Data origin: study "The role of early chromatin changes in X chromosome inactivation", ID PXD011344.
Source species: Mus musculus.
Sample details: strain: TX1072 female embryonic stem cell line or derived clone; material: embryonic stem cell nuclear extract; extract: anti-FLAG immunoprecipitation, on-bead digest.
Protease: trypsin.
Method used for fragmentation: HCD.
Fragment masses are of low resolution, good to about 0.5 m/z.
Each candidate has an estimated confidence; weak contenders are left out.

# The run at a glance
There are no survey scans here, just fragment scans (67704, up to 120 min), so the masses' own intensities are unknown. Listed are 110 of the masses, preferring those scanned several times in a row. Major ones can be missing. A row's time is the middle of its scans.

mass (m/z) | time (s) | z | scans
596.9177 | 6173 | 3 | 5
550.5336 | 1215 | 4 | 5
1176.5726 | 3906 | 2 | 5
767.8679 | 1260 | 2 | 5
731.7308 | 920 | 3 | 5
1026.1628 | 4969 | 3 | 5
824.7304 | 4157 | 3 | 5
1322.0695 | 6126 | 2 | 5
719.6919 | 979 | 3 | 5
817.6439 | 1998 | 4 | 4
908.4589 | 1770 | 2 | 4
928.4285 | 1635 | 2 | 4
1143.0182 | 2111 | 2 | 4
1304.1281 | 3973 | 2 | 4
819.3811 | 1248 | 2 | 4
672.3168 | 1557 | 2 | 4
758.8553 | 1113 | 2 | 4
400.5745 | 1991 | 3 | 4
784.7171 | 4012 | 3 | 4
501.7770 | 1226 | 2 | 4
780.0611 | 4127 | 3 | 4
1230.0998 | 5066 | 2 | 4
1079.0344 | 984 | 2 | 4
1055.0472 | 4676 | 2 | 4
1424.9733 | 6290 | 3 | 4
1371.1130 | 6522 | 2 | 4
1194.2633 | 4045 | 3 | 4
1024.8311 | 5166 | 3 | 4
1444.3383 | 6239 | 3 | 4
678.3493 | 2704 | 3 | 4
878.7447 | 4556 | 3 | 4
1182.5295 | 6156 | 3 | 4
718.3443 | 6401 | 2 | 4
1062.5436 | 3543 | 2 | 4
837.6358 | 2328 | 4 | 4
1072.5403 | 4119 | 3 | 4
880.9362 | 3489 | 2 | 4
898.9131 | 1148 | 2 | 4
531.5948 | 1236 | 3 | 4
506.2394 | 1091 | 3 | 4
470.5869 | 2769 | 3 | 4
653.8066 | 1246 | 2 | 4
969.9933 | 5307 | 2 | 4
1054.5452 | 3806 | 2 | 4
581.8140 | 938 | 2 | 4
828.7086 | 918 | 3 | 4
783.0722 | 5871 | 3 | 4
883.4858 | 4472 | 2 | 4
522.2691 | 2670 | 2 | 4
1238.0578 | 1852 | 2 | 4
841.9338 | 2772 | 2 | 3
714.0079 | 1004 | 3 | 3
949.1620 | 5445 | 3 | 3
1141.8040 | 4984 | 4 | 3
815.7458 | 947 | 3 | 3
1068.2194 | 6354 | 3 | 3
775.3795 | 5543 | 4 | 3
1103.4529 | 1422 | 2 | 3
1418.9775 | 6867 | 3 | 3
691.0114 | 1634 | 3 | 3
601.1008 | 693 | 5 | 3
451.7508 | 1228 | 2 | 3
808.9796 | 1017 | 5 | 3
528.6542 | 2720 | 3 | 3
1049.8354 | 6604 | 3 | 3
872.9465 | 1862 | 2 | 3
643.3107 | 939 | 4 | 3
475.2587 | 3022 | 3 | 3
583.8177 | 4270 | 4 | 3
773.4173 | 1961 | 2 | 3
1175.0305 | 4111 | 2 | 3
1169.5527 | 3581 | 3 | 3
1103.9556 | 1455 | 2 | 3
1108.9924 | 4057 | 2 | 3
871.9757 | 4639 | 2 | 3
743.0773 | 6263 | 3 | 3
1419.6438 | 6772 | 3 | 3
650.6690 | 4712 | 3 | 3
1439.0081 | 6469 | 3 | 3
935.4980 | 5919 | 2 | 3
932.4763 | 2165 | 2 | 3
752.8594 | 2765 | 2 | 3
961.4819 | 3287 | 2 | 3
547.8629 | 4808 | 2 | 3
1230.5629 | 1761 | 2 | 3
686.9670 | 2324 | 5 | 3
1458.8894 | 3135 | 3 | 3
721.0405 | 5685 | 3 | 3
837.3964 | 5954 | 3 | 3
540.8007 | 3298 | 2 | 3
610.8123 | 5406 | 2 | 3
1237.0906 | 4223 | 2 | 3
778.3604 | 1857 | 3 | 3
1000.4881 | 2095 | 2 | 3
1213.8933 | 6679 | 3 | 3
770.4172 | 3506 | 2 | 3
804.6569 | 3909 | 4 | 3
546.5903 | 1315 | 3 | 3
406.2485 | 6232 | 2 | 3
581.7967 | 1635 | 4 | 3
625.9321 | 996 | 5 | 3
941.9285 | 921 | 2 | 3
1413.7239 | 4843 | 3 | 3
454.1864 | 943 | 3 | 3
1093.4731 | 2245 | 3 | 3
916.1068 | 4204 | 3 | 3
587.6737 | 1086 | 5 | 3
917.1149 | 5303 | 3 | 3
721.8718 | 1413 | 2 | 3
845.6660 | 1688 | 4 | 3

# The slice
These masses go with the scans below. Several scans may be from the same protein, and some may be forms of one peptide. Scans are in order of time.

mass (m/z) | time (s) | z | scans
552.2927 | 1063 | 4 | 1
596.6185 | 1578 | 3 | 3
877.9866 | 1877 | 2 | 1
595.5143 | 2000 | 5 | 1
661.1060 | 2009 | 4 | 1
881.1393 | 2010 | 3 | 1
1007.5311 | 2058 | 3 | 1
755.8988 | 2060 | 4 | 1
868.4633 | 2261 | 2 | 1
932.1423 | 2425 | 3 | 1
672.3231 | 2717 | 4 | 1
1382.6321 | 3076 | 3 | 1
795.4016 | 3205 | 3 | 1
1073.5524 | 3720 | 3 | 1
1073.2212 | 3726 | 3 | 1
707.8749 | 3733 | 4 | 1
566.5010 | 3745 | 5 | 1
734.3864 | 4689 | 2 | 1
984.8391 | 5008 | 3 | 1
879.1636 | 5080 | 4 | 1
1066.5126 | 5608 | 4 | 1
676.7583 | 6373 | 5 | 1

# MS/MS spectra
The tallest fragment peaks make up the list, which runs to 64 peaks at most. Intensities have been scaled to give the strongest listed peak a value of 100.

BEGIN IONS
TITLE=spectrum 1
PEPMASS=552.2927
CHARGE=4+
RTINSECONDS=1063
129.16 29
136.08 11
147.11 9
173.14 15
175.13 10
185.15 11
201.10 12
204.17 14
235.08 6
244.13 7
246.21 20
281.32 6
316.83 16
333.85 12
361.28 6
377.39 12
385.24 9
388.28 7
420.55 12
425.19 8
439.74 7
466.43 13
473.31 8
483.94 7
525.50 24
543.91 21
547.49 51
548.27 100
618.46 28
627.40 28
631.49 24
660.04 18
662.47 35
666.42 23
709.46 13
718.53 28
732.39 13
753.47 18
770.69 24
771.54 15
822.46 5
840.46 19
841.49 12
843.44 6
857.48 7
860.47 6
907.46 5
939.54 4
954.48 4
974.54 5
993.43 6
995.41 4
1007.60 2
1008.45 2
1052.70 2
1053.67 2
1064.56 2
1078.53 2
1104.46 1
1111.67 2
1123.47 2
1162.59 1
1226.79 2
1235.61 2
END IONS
Plausible peptides:
#1 EGKGPEERPSSVLSSLSYRK | very strong
Source protein: Unconventional myosin-XVIIIa (Myo18a, A0A4Y5WWJ7)
Fragment matches: y1 at 147.11 | y3 at 466.43 | y5 at 666.42 | y5(2+) at 333.85 | y6 at 753.47 | y6(2+) at 377.39 | y7 at 840.46 | y9 at 1052.70 | y11 at 1226.79 | y12(2+) at 662.47 | y17(3+) at 631.49 | b5(2+) at 235.08 | b12(2+) at 627.40 | y1-H2O at 129.16 | y7-H2O at 822.46 | y15-H2O(2+) at 860.47 | b7-H2O at 709.46 | b10-H2O(2+) at 525.50 | b12-H2O at 1235.61 | b12-H2O(2+) at 618.46 | b14-H2O(2+) at 718.53 | precursor-H2O(4+) at 547.49 | imm. Y at 136.08 | y7+i at 841.49 | y9+i at 1053.67

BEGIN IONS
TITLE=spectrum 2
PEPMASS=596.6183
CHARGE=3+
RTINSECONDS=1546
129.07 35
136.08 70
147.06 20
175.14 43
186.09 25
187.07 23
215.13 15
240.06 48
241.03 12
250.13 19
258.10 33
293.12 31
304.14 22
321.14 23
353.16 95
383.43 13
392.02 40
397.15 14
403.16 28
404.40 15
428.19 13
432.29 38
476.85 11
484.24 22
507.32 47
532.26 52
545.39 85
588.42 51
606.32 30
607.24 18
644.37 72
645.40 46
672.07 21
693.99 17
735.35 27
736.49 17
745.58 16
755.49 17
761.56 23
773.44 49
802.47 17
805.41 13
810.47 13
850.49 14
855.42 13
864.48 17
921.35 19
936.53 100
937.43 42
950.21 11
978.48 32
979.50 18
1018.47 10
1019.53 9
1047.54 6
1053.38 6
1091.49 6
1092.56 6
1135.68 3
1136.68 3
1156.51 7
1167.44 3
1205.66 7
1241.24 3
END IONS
Plausible peptides:
#1 ANLM(ox)HNLGGEEVSVACK | very strong
Source protein: Alpha-2-HS-glycoprotein (Ahsg, P29699)
Fragment matches: y1 at 147.06 | y2 at 250.13 | y3 at 321.14 | y5 at 507.32 | y6 at 606.32 | y7 at 735.35 | y8 at 864.48 | y9 at 921.35 | y10 at 978.48 | y11 at 1091.49 | y12 at 1205.66 | y13(2+) at 672.07 | y14(2+) at 745.58 | b2 at 186.09 | b7 at 810.47 | b10 at 1053.38 | y1-H2O at 129.07 | y4-NH3 at 403.16 | b4-H2O at 428.19 | y3-NH3 or y6(2+) at 304.14 | y10+i at 979.50

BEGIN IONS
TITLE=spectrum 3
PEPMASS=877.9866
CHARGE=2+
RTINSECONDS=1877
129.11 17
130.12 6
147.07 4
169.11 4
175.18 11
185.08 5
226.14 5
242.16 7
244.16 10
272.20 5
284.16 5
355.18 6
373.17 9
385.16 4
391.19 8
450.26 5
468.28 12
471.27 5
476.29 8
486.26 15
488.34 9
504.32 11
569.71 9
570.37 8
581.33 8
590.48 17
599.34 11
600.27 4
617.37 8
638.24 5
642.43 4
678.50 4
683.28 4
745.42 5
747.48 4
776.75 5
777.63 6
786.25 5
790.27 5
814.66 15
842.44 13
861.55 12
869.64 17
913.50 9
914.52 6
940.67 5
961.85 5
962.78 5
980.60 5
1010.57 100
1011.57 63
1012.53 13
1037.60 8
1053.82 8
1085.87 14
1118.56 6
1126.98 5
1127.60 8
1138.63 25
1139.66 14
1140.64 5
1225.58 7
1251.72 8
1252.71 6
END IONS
Plausible peptides:
#1 TTSTLLKPAPSGLPSER | very strong
Source protein: Integrator complex subunit 1 (Ints1, Q6P4S8)
Fragment matches: y1 at 175.18 | y4 at 488.34 | y8 at 842.44 | y9 at 913.50 | y10 at 1010.57 | y11 at 1138.63 | y12 at 1251.72 | b5 at 504.32 | b6 at 617.37 | y4-NH3 at 471.27 | b2-H2O at 185.08 | b3-H2O at 272.20 | b5-H2O at 486.26 | b6-H2O at 599.34 | a5 at 476.29 | b4-H2O or y3-H2O at 373.17 | b6-H2O+i at 600.27 | y9+i at 914.52 | y10+i at 1011.57 | y11+i at 1139.66 | y12+i at 1252.71

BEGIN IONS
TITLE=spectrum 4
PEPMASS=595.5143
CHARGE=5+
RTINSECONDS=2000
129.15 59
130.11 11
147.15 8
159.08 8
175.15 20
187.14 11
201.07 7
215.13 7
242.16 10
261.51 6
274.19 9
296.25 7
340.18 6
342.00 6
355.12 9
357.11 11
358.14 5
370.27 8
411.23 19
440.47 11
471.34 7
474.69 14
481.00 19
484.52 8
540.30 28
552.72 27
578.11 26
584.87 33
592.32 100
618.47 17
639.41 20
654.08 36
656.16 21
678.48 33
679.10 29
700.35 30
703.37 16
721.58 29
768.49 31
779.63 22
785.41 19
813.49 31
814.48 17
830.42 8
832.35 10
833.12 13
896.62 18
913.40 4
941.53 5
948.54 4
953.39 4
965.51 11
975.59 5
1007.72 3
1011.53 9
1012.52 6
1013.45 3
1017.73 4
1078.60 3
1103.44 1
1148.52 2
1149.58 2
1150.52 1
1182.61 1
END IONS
Plausible peptides:
#1 ERELTALKGALKEEVASHDQEVEHVR | very strong
Source protein: Cingulin (Cgn, P59242)
Fragment matches: y1 at 175.15 | y2 at 274.19 | y3 at 411.23 | y4 at 540.30 | y5 at 639.41 | y6 at 768.49 | y8 at 1011.53 | y9 at 1148.52 | y10(2+) at 618.47 | y11(2+) at 654.08 | y12(2+) at 703.37 | y14(2+) at 832.35 | y18(3+) at 678.48 | b6 at 700.35 | b7 at 813.49 | b8 at 941.53 | b8(2+) at 471.34 | b12(2+) at 656.16 | b13(3+) at 481.00 | b14(2+) or a7 at 785.41 | y15(2+) or y7 at 896.62 | b7+i at 814.48 | y8+i at 1012.52 | y9+i at 1149.58

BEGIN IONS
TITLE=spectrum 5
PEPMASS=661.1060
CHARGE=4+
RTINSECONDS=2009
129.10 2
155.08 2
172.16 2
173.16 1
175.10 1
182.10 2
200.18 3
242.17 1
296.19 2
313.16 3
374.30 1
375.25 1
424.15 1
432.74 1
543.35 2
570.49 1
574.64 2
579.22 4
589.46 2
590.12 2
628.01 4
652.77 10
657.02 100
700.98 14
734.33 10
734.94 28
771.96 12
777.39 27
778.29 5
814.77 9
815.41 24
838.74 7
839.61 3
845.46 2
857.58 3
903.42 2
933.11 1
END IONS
Plausible peptides:
#1 QALQTSQAERDTARLDKELLAQR | strong
Source protein: Cingulin (Cgn, P59242)
Fragment matches: y7 at 857.58 | y20(3+) at 777.39 | y21(3+) at 814.77 | y22(3+) at 838.74 | b2 at 200.18 | b3 at 313.16 | a2 at 172.16 | b13(2+) or y18(3+) at 700.98

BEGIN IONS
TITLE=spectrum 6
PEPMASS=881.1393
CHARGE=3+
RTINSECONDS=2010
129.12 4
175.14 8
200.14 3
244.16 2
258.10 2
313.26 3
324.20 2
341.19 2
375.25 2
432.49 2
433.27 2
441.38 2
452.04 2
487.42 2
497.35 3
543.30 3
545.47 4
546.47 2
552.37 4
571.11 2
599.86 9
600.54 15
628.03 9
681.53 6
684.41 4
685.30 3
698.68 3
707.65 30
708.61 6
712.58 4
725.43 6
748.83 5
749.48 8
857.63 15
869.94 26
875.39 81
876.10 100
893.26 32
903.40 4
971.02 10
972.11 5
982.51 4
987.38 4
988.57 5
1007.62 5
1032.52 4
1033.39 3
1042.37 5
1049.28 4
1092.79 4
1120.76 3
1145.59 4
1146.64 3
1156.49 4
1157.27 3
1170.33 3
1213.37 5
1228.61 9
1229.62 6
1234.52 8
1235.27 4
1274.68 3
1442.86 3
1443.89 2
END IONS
The same neutral mass as scan 5, at another charge and at about the same time. Shared peaks include scan 5's b2, b3 and y7.
Plausible peptides:
#1 QALQTSQAERDTARLDKELLAQR | very strong
Source protein: Cingulin (Cgn, P59242)
Fragment matches: y1 at 175.14 | y5 at 600.54 | y7 at 857.63 | y9(2+) at 543.30 | y12(2+) at 707.65 | b2 at 200.14 | b3 at 313.26 | b4 at 441.38 | b11 at 1228.61 | b16(2+) at 893.26 | b21(2+) at 1170.33 | precursor-H2O(3+) at 875.39 | b11+i at 1229.62

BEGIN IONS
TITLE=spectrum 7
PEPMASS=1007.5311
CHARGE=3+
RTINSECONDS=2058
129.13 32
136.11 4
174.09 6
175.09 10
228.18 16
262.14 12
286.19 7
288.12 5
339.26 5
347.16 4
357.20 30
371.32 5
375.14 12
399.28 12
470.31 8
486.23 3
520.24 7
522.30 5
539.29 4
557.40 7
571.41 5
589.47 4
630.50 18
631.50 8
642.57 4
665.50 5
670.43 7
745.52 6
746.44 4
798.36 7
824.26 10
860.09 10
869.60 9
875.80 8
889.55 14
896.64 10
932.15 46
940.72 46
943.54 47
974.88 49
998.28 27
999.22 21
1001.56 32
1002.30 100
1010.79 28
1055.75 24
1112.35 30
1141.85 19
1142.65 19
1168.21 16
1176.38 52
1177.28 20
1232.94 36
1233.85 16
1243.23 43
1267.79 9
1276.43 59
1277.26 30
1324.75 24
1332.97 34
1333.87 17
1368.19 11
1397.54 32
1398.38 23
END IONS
Plausible peptides:
#1 VKELSIQIDDERQHVNDQKDQLTLR | very strong
Source protein: Cingulin (Cgn, P59242)
Fragment matches: y1 at 175.09 | y2 at 288.12 | y5 at 630.50 | y6 at 745.52 | y8 at 1001.56 | y11(2+) at 665.50 | y14(2+) at 875.80 | y15(2+) at 940.72 | y16(2+) at 998.28 | y17(2+) at 1055.75 | y18(2+) at 1112.35 | y19(2+) at 1176.38 | y20(2+) at 1232.94 | y21(2+) at 1276.43 | y22(2+) at 1332.97 | y23(2+) at 1397.54 | y23(3+) at 932.15 | y24(3+) at 974.88 | b2 at 228.18 | b3 at 357.20 | b4 at 470.31 | b5 at 557.40 | b6 at 670.43 | b10(2+) at 571.41 | b17(2+) at 1010.79 | y3-H2O at 371.32 | b3-H2O at 339.26 | b5-H2O at 539.29 | y5+i at 631.50

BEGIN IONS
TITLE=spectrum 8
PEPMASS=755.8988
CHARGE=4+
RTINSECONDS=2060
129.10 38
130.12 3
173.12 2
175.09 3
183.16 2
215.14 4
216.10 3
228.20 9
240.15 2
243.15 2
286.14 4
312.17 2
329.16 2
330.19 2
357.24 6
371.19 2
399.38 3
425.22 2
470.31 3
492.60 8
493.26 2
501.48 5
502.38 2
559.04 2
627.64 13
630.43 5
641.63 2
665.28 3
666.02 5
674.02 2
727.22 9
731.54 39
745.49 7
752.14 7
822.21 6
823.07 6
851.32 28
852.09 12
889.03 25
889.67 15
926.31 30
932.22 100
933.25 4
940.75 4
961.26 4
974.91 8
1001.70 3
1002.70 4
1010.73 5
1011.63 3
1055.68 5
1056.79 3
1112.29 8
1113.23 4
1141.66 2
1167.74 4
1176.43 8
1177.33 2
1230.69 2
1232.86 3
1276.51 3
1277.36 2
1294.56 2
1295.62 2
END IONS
The same neutral mass as scan 7, in a different charge state and at about the same time. Shared peaks include that scan's y6, y15(2+), y17(2+), y18(2+), y19(2+), y20(2+), y21(2+) and y23(3+).
Plausible peptides:
#1 VKELSIQIDDERQHVNDQKDQLTLR | very strong
Source protein: Cingulin (Cgn, P59242)
Fragment matches: y1 at 175.09 | y5 at 630.43 | y6 at 745.49 | y8(2+) at 501.48 | y10 at 1230.69 | y15(2+) at 940.75 | y15(3+) at 627.64 | y17(2+) at 1055.68 | y18(2+) at 1112.29 | y19(2+) at 1176.43 | y20(2+) at 1232.86 | y21(2+) at 1276.51 | y21(3+) at 851.32 | y22(3+) at 889.03 | y23(3+) at 932.22 | b2 at 228.20 | b3 at 357.24 | b4 at 470.31 | b10 at 1141.66 | b17(2+) at 1010.73 | y8-H2O(2+) at 492.60

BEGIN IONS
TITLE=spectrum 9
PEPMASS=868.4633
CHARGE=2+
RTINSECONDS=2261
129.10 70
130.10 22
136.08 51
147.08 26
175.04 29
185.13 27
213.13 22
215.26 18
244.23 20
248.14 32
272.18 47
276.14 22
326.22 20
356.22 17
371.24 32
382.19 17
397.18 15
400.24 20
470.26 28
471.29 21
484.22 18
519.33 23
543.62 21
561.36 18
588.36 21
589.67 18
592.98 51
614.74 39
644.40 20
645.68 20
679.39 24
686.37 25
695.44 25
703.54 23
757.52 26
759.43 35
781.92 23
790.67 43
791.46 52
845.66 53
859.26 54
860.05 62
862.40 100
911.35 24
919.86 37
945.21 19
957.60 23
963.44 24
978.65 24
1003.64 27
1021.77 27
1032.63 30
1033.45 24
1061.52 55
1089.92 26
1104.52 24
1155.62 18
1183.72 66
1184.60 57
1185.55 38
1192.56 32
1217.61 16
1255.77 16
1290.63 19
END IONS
Plausible peptides:
#1 RDASASLSGTSALTGLTK | very strong
Source protein: Integrator complex subunit 1 (Ints1, Q6P4S8)
Fragment matches: y1 at 147.08 | y2 at 248.14 | y5 at 519.33 | y7 at 703.54 | b2 at 272.18 | b6 at 588.36 | b9 at 845.66 | b12 at 1104.52 | b13 at 1217.61 | b3-NH3 at 326.22 | b5-NH3 at 484.22 | a2 at 244.23 | a1 or y1-H2O at 129.10 | y8 or y17(2+) at 790.67 | precursor-H2O(2+) at 859.26

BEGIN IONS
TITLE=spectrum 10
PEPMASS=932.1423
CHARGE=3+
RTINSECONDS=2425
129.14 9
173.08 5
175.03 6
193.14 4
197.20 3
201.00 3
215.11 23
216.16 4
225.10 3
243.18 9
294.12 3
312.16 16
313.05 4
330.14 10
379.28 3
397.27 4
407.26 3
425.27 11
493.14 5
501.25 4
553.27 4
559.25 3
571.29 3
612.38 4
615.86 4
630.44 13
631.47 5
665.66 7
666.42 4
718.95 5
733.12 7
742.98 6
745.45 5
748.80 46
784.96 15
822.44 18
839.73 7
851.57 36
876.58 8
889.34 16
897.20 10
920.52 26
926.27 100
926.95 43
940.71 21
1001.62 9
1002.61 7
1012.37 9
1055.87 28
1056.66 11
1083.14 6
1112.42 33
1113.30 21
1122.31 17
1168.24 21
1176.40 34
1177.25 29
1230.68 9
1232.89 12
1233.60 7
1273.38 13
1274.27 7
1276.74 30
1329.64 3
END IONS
Compared with scan 8, this peptide measures about 226.16 Da lighter. The peaks in common include that scan's y10, y17(2+), y18(2+), y19(2+), y20(2+), y21(2+), y21(3+) and y22(3+).
Plausible peptides:
#1 ELSIQIDDERQ(deam)HVNDQKDQLTLR | moderate
#2 ELSIQIDDERQHVNDQKDQLTLR with an M+1 precursor | very weak
#3 ELSIQIDDER(cit)QHVNDQKDQLTLR | very weak
Source protein: Cingulin (Cgn, P59242)
Fragment matches (best match): y1 at 175.03 | y5 at 630.44 | y6 at 745.45 | y8 at 1001.62 | y8(2+) at 501.25 | y10 at 1230.68 | y10(2+) at 615.86 | y11 at 1329.64 | y11(2+) at 665.66 | y14(2+) at 876.58 | y17(2+) at 1055.87 | y18(2+) at 1112.42 | y19(2+) at 1176.40 | y19(3+) at 784.96 | y20(2+) at 1232.89 | y20(3+) at 822.44 | y21(2+) at 1276.74 | y21(3+) at 851.57 | y22(3+) at 889.34 | b2 at 243.18 | b3 at 330.14 | b5 at 571.29 | b18(2+) at 1083.14 | y5-H2O at 612.38 | b2-H2O at 225.10 | b3-H2O at 312.16 | b4-H2O at 425.27 | b5-H2O at 553.27 | a2 at 215.11 | b15(2+) or b8-NH3 at 897.20 | precursor-H2O(3+) at 926.27 | y5+i at 631.47 | y8+i at 1002.61

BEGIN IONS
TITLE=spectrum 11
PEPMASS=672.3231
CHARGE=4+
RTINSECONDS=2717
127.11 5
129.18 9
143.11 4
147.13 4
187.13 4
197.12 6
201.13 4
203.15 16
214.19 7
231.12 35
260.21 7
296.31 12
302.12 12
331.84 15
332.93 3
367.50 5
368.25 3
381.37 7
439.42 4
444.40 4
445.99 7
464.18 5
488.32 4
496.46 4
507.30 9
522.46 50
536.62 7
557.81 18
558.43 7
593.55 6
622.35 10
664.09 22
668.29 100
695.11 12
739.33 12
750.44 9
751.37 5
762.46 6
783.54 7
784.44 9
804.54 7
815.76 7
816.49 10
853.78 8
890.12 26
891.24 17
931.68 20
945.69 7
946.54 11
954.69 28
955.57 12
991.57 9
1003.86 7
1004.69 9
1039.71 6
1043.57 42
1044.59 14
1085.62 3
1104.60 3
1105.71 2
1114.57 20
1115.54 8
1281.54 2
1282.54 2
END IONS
Plausible peptides:
#1 QLTEHAVEGDCDFHILKQDGQFR | very strong
Source protein: Alpha-2-HS-glycoprotein (Ahsg, P29699)
Fragment matches: y4 at 507.30 | y5 at 622.35 | y6 at 750.44 | y8 at 991.57 | y9 at 1104.60 | y11(2+) at 695.11 | y15(2+) at 890.12 | y16(2+) at 954.69 | y17(2+) at 1003.86 | y18(2+) at 1039.71 | y19(3+) at 739.33 | b5-H2O(2+) at 296.31 | b7-NH3 at 762.46 | b12-NH3 at 1281.54 | b14-H2O(3+) at 522.46 | a2 at 214.19 | y6+i at 751.37 | y9+i at 1105.71

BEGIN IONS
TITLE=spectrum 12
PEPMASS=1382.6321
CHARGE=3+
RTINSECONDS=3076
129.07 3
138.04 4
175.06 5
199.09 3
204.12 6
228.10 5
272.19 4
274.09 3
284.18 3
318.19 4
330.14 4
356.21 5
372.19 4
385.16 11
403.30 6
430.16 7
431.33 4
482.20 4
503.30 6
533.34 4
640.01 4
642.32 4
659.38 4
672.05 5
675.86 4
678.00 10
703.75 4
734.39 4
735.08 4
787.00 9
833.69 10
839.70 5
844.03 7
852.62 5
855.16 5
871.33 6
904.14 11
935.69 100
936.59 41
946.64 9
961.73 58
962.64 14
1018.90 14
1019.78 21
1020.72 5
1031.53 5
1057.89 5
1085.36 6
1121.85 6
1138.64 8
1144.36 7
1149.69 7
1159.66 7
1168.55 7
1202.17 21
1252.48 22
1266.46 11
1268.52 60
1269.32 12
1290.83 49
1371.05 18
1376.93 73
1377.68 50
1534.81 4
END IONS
Plausible peptides: not identified

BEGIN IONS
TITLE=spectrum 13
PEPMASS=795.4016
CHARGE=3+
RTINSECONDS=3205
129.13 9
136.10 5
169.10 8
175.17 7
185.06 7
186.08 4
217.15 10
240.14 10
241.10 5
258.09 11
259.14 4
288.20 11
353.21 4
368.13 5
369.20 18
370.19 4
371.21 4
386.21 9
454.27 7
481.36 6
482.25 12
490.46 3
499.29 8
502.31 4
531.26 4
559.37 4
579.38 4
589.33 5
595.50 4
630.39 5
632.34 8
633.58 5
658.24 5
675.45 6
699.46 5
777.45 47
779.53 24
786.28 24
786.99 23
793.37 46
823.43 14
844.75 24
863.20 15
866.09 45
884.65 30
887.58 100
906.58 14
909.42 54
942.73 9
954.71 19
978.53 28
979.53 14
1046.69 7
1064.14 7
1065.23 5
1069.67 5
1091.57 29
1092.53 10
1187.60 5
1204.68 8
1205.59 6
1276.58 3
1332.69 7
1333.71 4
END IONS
Plausible peptides:
#1 QQLEEALNAAQEEEGNLAAAKR with an M+1 precursor | strong
Source protein: Cingulin (Cgn, P59242)
Fragment matches: y1 at 175.17 | y11 at 1187.60 | y12(2+) at 658.24 | y15(2+) at 786.28 | y18(2+) at 942.73 | y20(2+) at 1064.14 | b2(2+) at 129.13 | b4 at 499.29 | b6 at 699.46 | y15-H2O(2+) at 777.45 | b2-NH3 at 240.14 | b3-NH3 at 353.21 | b4-NH3 at 482.25 | b8-NH3 at 909.42

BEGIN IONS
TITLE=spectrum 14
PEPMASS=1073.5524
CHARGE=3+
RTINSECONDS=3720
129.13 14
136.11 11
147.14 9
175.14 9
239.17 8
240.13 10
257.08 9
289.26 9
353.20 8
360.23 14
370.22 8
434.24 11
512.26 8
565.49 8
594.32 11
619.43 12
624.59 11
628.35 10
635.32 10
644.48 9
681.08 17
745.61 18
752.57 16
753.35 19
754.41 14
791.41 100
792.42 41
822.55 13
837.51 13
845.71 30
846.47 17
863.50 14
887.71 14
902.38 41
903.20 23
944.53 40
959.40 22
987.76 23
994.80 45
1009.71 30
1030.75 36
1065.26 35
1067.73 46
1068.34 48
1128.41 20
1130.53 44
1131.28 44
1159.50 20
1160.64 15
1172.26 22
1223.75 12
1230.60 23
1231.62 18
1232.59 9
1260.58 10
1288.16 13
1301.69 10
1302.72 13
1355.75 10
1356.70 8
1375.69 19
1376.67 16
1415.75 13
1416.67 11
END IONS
Plausible peptides:
#1 VHRLEVEKQ(deam)QLEEALNAAQEEEGNLAAAK | very weak
#2 VHRLEVEKQQ(deam)LEEALNAAQEEEGNLAAAK | very weak
#3 VHRLEVEKQQLEEALN(deam)AAQEEEGNLAAAK | very weak
The peaks do not settle the modification site.
Source protein: Cingulin (Cgn, P59242)
Fragment matches (best match): y1 at 147.14 | y3 at 289.26 | y4 at 360.23 | y7 at 644.48 | y9 at 902.38 | y11 at 1159.50 | y12 at 1230.60 | y13 at 1301.69 | y14 at 1415.75 | b5 at 635.32 | b7 at 863.50 | b16(2+) at 959.40 | b18(2+) at 1030.75 | b21(2+) at 1223.75 | b22(2+) at 1288.16 | y1-H2O at 129.13 | y16-H2O(2+) at 791.41 | b17(2+) or y27(3+) at 994.80 | precursor-H2O(3+) at 1067.73 | y9+i at 903.20 | y11+i at 1160.64 | y14+i at 1416.67

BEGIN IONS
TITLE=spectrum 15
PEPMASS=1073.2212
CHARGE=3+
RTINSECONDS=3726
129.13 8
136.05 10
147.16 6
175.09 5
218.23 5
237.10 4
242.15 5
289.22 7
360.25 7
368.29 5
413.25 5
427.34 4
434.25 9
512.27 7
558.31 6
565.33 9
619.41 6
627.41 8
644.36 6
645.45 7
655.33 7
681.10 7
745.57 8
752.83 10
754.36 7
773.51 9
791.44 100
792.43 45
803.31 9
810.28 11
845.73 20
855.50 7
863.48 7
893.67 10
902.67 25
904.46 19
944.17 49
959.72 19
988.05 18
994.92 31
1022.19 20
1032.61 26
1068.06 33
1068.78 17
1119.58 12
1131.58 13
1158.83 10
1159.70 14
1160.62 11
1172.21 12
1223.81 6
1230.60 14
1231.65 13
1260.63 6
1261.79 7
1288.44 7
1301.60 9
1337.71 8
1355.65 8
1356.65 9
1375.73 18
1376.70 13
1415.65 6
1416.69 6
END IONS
Plausible peptides:
#1 VHRLEVEKQQLEEALNAAQEEEGNLAAAK | very strong
Source protein: Cingulin (Cgn, P59242)
Fragment matches: y1 at 147.16 | y2 at 218.23 | y3 at 289.22 | y4 at 360.25 | y7 at 644.36 | y8 at 773.51 | y11 at 1159.70 | y12 at 1230.60 | y13 at 1301.60 | y14 at 1415.65 | y25(2+) at 1356.65 | b2 at 237.10 | b7 at 863.48 | b9 at 1119.58 | b12(2+) at 745.57 | b13(2+) at 810.28 | b14(2+) at 845.73 | b20(2+) at 1158.83 | y1-H2O at 129.13 | y7-NH3 at 627.41 | y16-H2O(2+) at 791.44 | b17(2+) or y27(3+) at 994.92 | y11+i at 1160.62 | y12+i at 1231.65 | y14+i at 1416.69

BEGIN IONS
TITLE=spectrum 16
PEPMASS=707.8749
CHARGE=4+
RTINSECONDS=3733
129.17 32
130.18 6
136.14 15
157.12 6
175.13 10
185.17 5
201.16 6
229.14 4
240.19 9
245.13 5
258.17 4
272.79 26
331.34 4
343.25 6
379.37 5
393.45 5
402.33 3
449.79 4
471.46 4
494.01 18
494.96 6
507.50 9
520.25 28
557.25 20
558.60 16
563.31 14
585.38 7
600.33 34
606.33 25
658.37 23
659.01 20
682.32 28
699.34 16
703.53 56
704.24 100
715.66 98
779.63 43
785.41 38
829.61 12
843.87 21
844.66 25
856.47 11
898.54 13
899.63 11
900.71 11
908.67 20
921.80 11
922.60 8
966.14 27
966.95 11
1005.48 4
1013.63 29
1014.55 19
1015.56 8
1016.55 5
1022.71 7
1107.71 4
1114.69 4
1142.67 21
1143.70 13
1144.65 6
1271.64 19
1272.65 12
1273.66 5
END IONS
Plausible peptides:
#1 VSRLEAELDEEKNTVELLTDRVNR | very strong
Source protein: Cingulin (Cgn, P59242)
Fragment matches: y1 at 175.13 | y4(2+) at 272.79 | y8(2+) at 494.01 | y9(2+) at 558.60 | y11(2+) at 658.37 | y12(2+) at 715.66 | y13(2+) at 779.63 | y13(3+) at 520.25 | y14(2+) at 843.87 | y15(2+) at 908.67 | y15(3+) at 606.33 | y16(2+) at 966.14 | y17(2+) at 1022.71 | y17(3+) at 682.32 | y21(3+) at 829.61 | b3 at 343.25 | b5 at 585.38 | b7 at 785.41 | b7(2+) at 393.45 | b8 at 898.54 | b8(2+) at 449.79 | b9 at 1013.63 | b9(2+) at 507.50 | b10 at 1142.67 | b11 at 1271.64 | b16(2+) at 921.80 | y1-H2O at 157.12 | y7-NH3 at 856.47 | precursor-H2O(4+) at 703.53 | b9+i at 1014.55 | b10+i at 1143.70 | b11+i at 1272.65

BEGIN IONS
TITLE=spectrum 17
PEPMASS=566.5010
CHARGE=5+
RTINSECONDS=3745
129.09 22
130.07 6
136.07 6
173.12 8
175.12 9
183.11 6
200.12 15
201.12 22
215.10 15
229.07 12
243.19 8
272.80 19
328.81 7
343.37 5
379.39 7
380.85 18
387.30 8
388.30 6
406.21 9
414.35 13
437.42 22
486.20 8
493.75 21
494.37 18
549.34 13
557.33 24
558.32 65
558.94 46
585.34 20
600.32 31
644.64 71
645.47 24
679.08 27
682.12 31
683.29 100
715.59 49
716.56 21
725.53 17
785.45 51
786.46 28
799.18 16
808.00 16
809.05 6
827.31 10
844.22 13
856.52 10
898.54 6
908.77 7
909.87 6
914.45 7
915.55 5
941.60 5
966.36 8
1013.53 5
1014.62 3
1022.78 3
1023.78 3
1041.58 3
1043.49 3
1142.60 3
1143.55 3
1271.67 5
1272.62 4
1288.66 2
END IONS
Same neutral mass as scan 16, in a different charge state and at about the same time. Recurring here: that scan's y8(2+), y9(2+), y12(2+), y14(2+), y15(2+), y16(2+), y17(2+) and y17(3+).
Plausible peptides:
#1 VSRLEAELDEEKNTVELLTDRVNR | very strong
Source protein: Cingulin (Cgn, P59242)
Fragment matches: y1 at 175.12 | y4(2+) at 272.80 | y6(2+) at 380.85 | y7(2+) at 437.42 | y8(2+) at 493.75 | y9(2+) at 558.32 | y12(2+) at 715.59 | y14(2+) at 844.22 | y15(2+) at 908.77 | y16(2+) at 966.36 | y16(3+) at 644.64 | y17(2+) at 1022.78 | y17(3+) at 682.12 | b3 at 343.37 | b4(2+) at 229.07 | b5 at 585.34 | b6(2+) at 328.81 | b7 at 785.45 | b8 at 898.54 | b9 at 1013.53 | b10 at 1142.60 | b11 at 1271.67 | b14(2+) at 808.00 | y7-NH3 at 856.52 | b14-H2O(2+) at 799.18 | b7+i at 786.46 | b9+i at 1014.62 | b11+i at 1272.62

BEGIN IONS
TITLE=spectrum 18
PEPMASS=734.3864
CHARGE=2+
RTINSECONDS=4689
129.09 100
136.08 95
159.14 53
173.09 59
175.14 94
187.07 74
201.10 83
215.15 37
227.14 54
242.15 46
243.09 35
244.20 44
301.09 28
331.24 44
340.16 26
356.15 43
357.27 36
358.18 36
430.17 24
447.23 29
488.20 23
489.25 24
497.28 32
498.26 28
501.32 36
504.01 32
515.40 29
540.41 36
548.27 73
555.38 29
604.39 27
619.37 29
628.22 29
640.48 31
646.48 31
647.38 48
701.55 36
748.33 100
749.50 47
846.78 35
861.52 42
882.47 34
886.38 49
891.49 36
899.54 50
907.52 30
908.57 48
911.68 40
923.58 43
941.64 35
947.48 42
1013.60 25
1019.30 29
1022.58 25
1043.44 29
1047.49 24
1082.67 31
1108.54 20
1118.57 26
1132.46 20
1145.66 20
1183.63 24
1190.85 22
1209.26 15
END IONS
Plausible peptides: not identified

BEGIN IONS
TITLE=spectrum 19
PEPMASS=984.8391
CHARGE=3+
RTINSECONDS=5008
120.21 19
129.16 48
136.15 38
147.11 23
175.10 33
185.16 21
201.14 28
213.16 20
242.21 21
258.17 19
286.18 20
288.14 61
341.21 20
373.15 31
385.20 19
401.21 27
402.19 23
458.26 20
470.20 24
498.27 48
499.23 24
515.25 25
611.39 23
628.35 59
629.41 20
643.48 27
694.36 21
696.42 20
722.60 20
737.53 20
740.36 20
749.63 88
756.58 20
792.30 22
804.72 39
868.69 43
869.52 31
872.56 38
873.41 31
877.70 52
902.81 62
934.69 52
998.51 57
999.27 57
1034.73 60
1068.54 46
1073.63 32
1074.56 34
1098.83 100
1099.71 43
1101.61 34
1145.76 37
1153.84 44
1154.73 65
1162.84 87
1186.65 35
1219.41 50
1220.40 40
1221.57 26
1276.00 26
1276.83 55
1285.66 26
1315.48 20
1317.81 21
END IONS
Plausible peptides: none found

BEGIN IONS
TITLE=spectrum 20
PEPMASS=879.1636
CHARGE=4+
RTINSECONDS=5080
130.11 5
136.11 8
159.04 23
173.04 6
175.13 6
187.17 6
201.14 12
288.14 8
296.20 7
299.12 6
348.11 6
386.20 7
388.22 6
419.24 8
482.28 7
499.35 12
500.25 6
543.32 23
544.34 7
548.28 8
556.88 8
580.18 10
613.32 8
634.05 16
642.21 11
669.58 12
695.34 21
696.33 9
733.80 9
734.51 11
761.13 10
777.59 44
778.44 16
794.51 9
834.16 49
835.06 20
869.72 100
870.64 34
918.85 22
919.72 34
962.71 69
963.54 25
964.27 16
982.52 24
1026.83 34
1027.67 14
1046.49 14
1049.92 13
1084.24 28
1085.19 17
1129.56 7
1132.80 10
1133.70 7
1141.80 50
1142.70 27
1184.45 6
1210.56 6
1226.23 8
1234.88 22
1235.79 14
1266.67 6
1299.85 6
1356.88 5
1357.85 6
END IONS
Plausible peptides:
#1 LSLGQSCLDEWDDGASVALSEAHSQFSHPSLAR | very strong
Source protein: Unconventional myosin-XVIIIa (Myo18a, A0A4Y5WWJ7)
Fragment matches: y1 at 175.13 | y5 at 543.32 | y10 at 1129.56 | y11 at 1266.67 | y11(2+) at 634.05 | y12(2+) at 669.58 | y13(2+) at 733.80 | y14(2+) at 777.59 | y15(2+) at 834.16 | y16(2+) at 869.72 | y16(3+) at 580.18 | y17(2+) at 918.85 | y17(3+) at 613.32 | y18(2+) at 962.71 | y18(3+) at 642.21 | y20(2+) at 1026.83 | y21(2+) at 1084.24 | y22(2+) at 1141.80 | y23(2+) at 1234.88 | y25(2+) at 1356.88 | b2 at 201.14 | b5 at 499.35 | b10 at 1046.49 | b3-H2O at 296.20 | b5-NH3 at 482.28 | a2 at 173.04 | imm. W at 159.04 | y5+i at 544.34

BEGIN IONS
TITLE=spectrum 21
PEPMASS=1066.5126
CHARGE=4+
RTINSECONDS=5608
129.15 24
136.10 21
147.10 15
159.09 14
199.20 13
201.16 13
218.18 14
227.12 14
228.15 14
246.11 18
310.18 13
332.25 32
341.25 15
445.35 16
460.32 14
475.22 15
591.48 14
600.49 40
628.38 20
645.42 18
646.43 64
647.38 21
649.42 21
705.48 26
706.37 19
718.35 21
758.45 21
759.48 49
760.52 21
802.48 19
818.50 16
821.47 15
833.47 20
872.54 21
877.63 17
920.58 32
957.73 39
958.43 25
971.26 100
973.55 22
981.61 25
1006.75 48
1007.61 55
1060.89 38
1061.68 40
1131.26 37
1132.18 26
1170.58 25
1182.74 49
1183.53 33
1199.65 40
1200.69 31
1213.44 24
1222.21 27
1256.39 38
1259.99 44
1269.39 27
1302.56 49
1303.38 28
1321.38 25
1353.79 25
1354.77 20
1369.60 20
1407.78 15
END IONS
Plausible peptides:
#1 TGSIEDDPEYKQFLESYSLEEEKTSASPETLLGEIEAK | strong
Source protein: UPF3 regulator of nonsense transcripts homolog A (Yeast) (Upf3a, Q3ULJ3)
Fragment matches: y1 at 147.10 | y2 at 218.18 | y4 at 460.32 | y6 at 646.43 | y7 at 759.48 | y8 at 872.54 | y9 at 973.55 | y11 at 1199.65 | y11(2+) at 600.49 | y21(2+) at 1131.26 | y23(2+) at 1256.39 | y34(3+) at 1302.56 | b2 at 159.09 | b3 at 246.11 | b7 at 718.35 | b16(2+) at 920.58 | y1-H2O at 129.15 | y2-NH3 at 201.16 | y6-H2O at 628.38 | b4-H2O at 341.25 | b21-H2O(2+) at 1222.21 | y31(3+) or y11-NH3 at 1182.74 | imm. Y at 136.10 | y6+i at 647.38 | y7+i at 760.52 | y11+i at 1200.69

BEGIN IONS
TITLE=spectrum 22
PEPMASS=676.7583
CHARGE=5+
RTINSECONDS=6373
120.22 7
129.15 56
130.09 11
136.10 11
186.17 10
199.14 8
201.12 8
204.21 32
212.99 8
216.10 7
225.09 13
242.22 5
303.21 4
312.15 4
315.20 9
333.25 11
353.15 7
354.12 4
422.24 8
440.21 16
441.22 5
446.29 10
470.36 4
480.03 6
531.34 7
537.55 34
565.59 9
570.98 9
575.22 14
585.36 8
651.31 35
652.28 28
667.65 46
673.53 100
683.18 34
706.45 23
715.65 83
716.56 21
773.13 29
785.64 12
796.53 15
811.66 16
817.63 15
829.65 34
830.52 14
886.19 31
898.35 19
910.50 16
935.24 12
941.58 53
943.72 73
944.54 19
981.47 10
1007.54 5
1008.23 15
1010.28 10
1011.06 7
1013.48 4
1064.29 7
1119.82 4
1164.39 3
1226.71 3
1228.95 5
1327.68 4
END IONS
Plausible peptides:
#1 HSQSPDSGKESLLKDLLDTRELLEELLEGK | very strong
Source protein: Cingulin (Cgn, P59242)
Fragment matches: y2 at 204.21 | y3 at 333.25 | y4 at 446.29 | y7 at 817.63 | y12(2+) at 715.65 | y13(2+) at 773.13 | y14(2+) at 829.65 | y15(2+) at 886.19 | y16(2+) at 943.72 | y17(2+) at 1007.54 | y18(2+) at 1064.29 | y20(2+) at 1164.39 | y21(2+) at 1228.95 | y24(3+) at 910.50 | y27(3+) at 1010.28 | b2 at 225.09 | b3 at 353.15 | b4 at 440.21 | b8 at 796.53 | b11(2+) at 570.98 | b16(3+) at 575.22 | b18(3+) at 651.31 | b24(3+) at 898.35 | b25(3+) at 941.58 | y1-H2O at 129.15 | y2-H2O at 186.17 | y3-H2O at 315.20 | b4-H2O at 422.24 | b5 or b15(3+) at 537.55 | precursor-H2O(5+) at 673.53 | b4+i at 441.22

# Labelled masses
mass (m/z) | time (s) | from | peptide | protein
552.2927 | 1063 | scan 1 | EGKGPEERPSSVLSSLSYRK | Myo18a
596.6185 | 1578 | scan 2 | ANLM(ox)HNLGGEEVSVACK | Ahsg
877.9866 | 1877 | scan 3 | TTSTLLKPAPSGLPSER | Ints1
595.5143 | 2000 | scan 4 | ERELTALKGALKEEVASHDQEVEHVR | Cgn
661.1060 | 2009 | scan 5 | QALQTSQAERDTARLDKELLAQR | Cgn
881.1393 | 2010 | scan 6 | QALQTSQAERDTARLDKELLAQR | Cgn
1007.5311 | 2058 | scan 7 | VKELSIQIDDERQHVNDQKDQLTLR | Cgn
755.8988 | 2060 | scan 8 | VKELSIQIDDERQHVNDQKDQLTLR | Cgn
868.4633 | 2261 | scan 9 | RDASASLSGTSALTGLTK | Ints1
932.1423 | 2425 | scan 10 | ELSIQIDDERQ(deam)HVNDQKDQLTLR (modification uncertain) | Cgn
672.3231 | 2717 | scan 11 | QLTEHAVEGDCDFHILKQDGQFR | Ahsg
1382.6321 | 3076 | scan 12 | no label | -
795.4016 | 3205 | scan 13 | QQLEEALNAAQEEEGNLAAAKR with an M+1 precursor | Cgn
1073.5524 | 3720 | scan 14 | VHRLEVEKQ(deam)QLEEALNAAQEEEGNLAAAK (site uncertain) | Cgn
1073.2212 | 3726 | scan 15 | VHRLEVEKQQLEEALNAAQEEEGNLAAAK | Cgn
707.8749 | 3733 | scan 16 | VSRLEAELDEEKNTVELLTDRVNR | Cgn
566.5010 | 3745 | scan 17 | VSRLEAELDEEKNTVELLTDRVNR | Cgn
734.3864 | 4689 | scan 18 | no label | -
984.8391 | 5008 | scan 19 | no label | -
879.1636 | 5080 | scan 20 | LSLGQSCLDEWDDGASVALSEAHSQFSHPSLAR | Myo18a
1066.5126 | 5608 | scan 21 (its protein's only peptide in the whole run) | TGSIEDDPEYKQFLESYSLEEEKTSASPETLLGEIEAK | Upf3a (rests on one peptide)
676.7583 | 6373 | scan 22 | HSQSPDSGKESLLKDLLDTRELLEELLEGK | Cgn

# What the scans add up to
- Scans 1 and 20: 2 peptides of Unconventional myosin-XVIIIa (Myo18a, A0A4Y5WWJ7). These scans cover residues 1983-2002 and 2155-2187 of its 2409 residues.
- Scans 2 and 11: 2 peptides of Alpha-2-HS-glycoprotein (Ahsg, P29699). These scans cover residues 104-126 and 232-248 of its 345 residues.
- Scans 3 and 9: 2 peptides of Integrator complex subunit 1 (Ints1, Q6P4S8). These scans cover residues 41-57 and 59-76 of its 2195 residues.
- Scans 4, 5, 6, 7, 8, 10, 13, 14, 15, 16, 17 and 22: 8 peptides of Cingulin (Cgn, P59242). These scans cover residues 442-471, 482-507, 755-784, 908-930, 959-982 and 1070-1094 of its 1191 residues.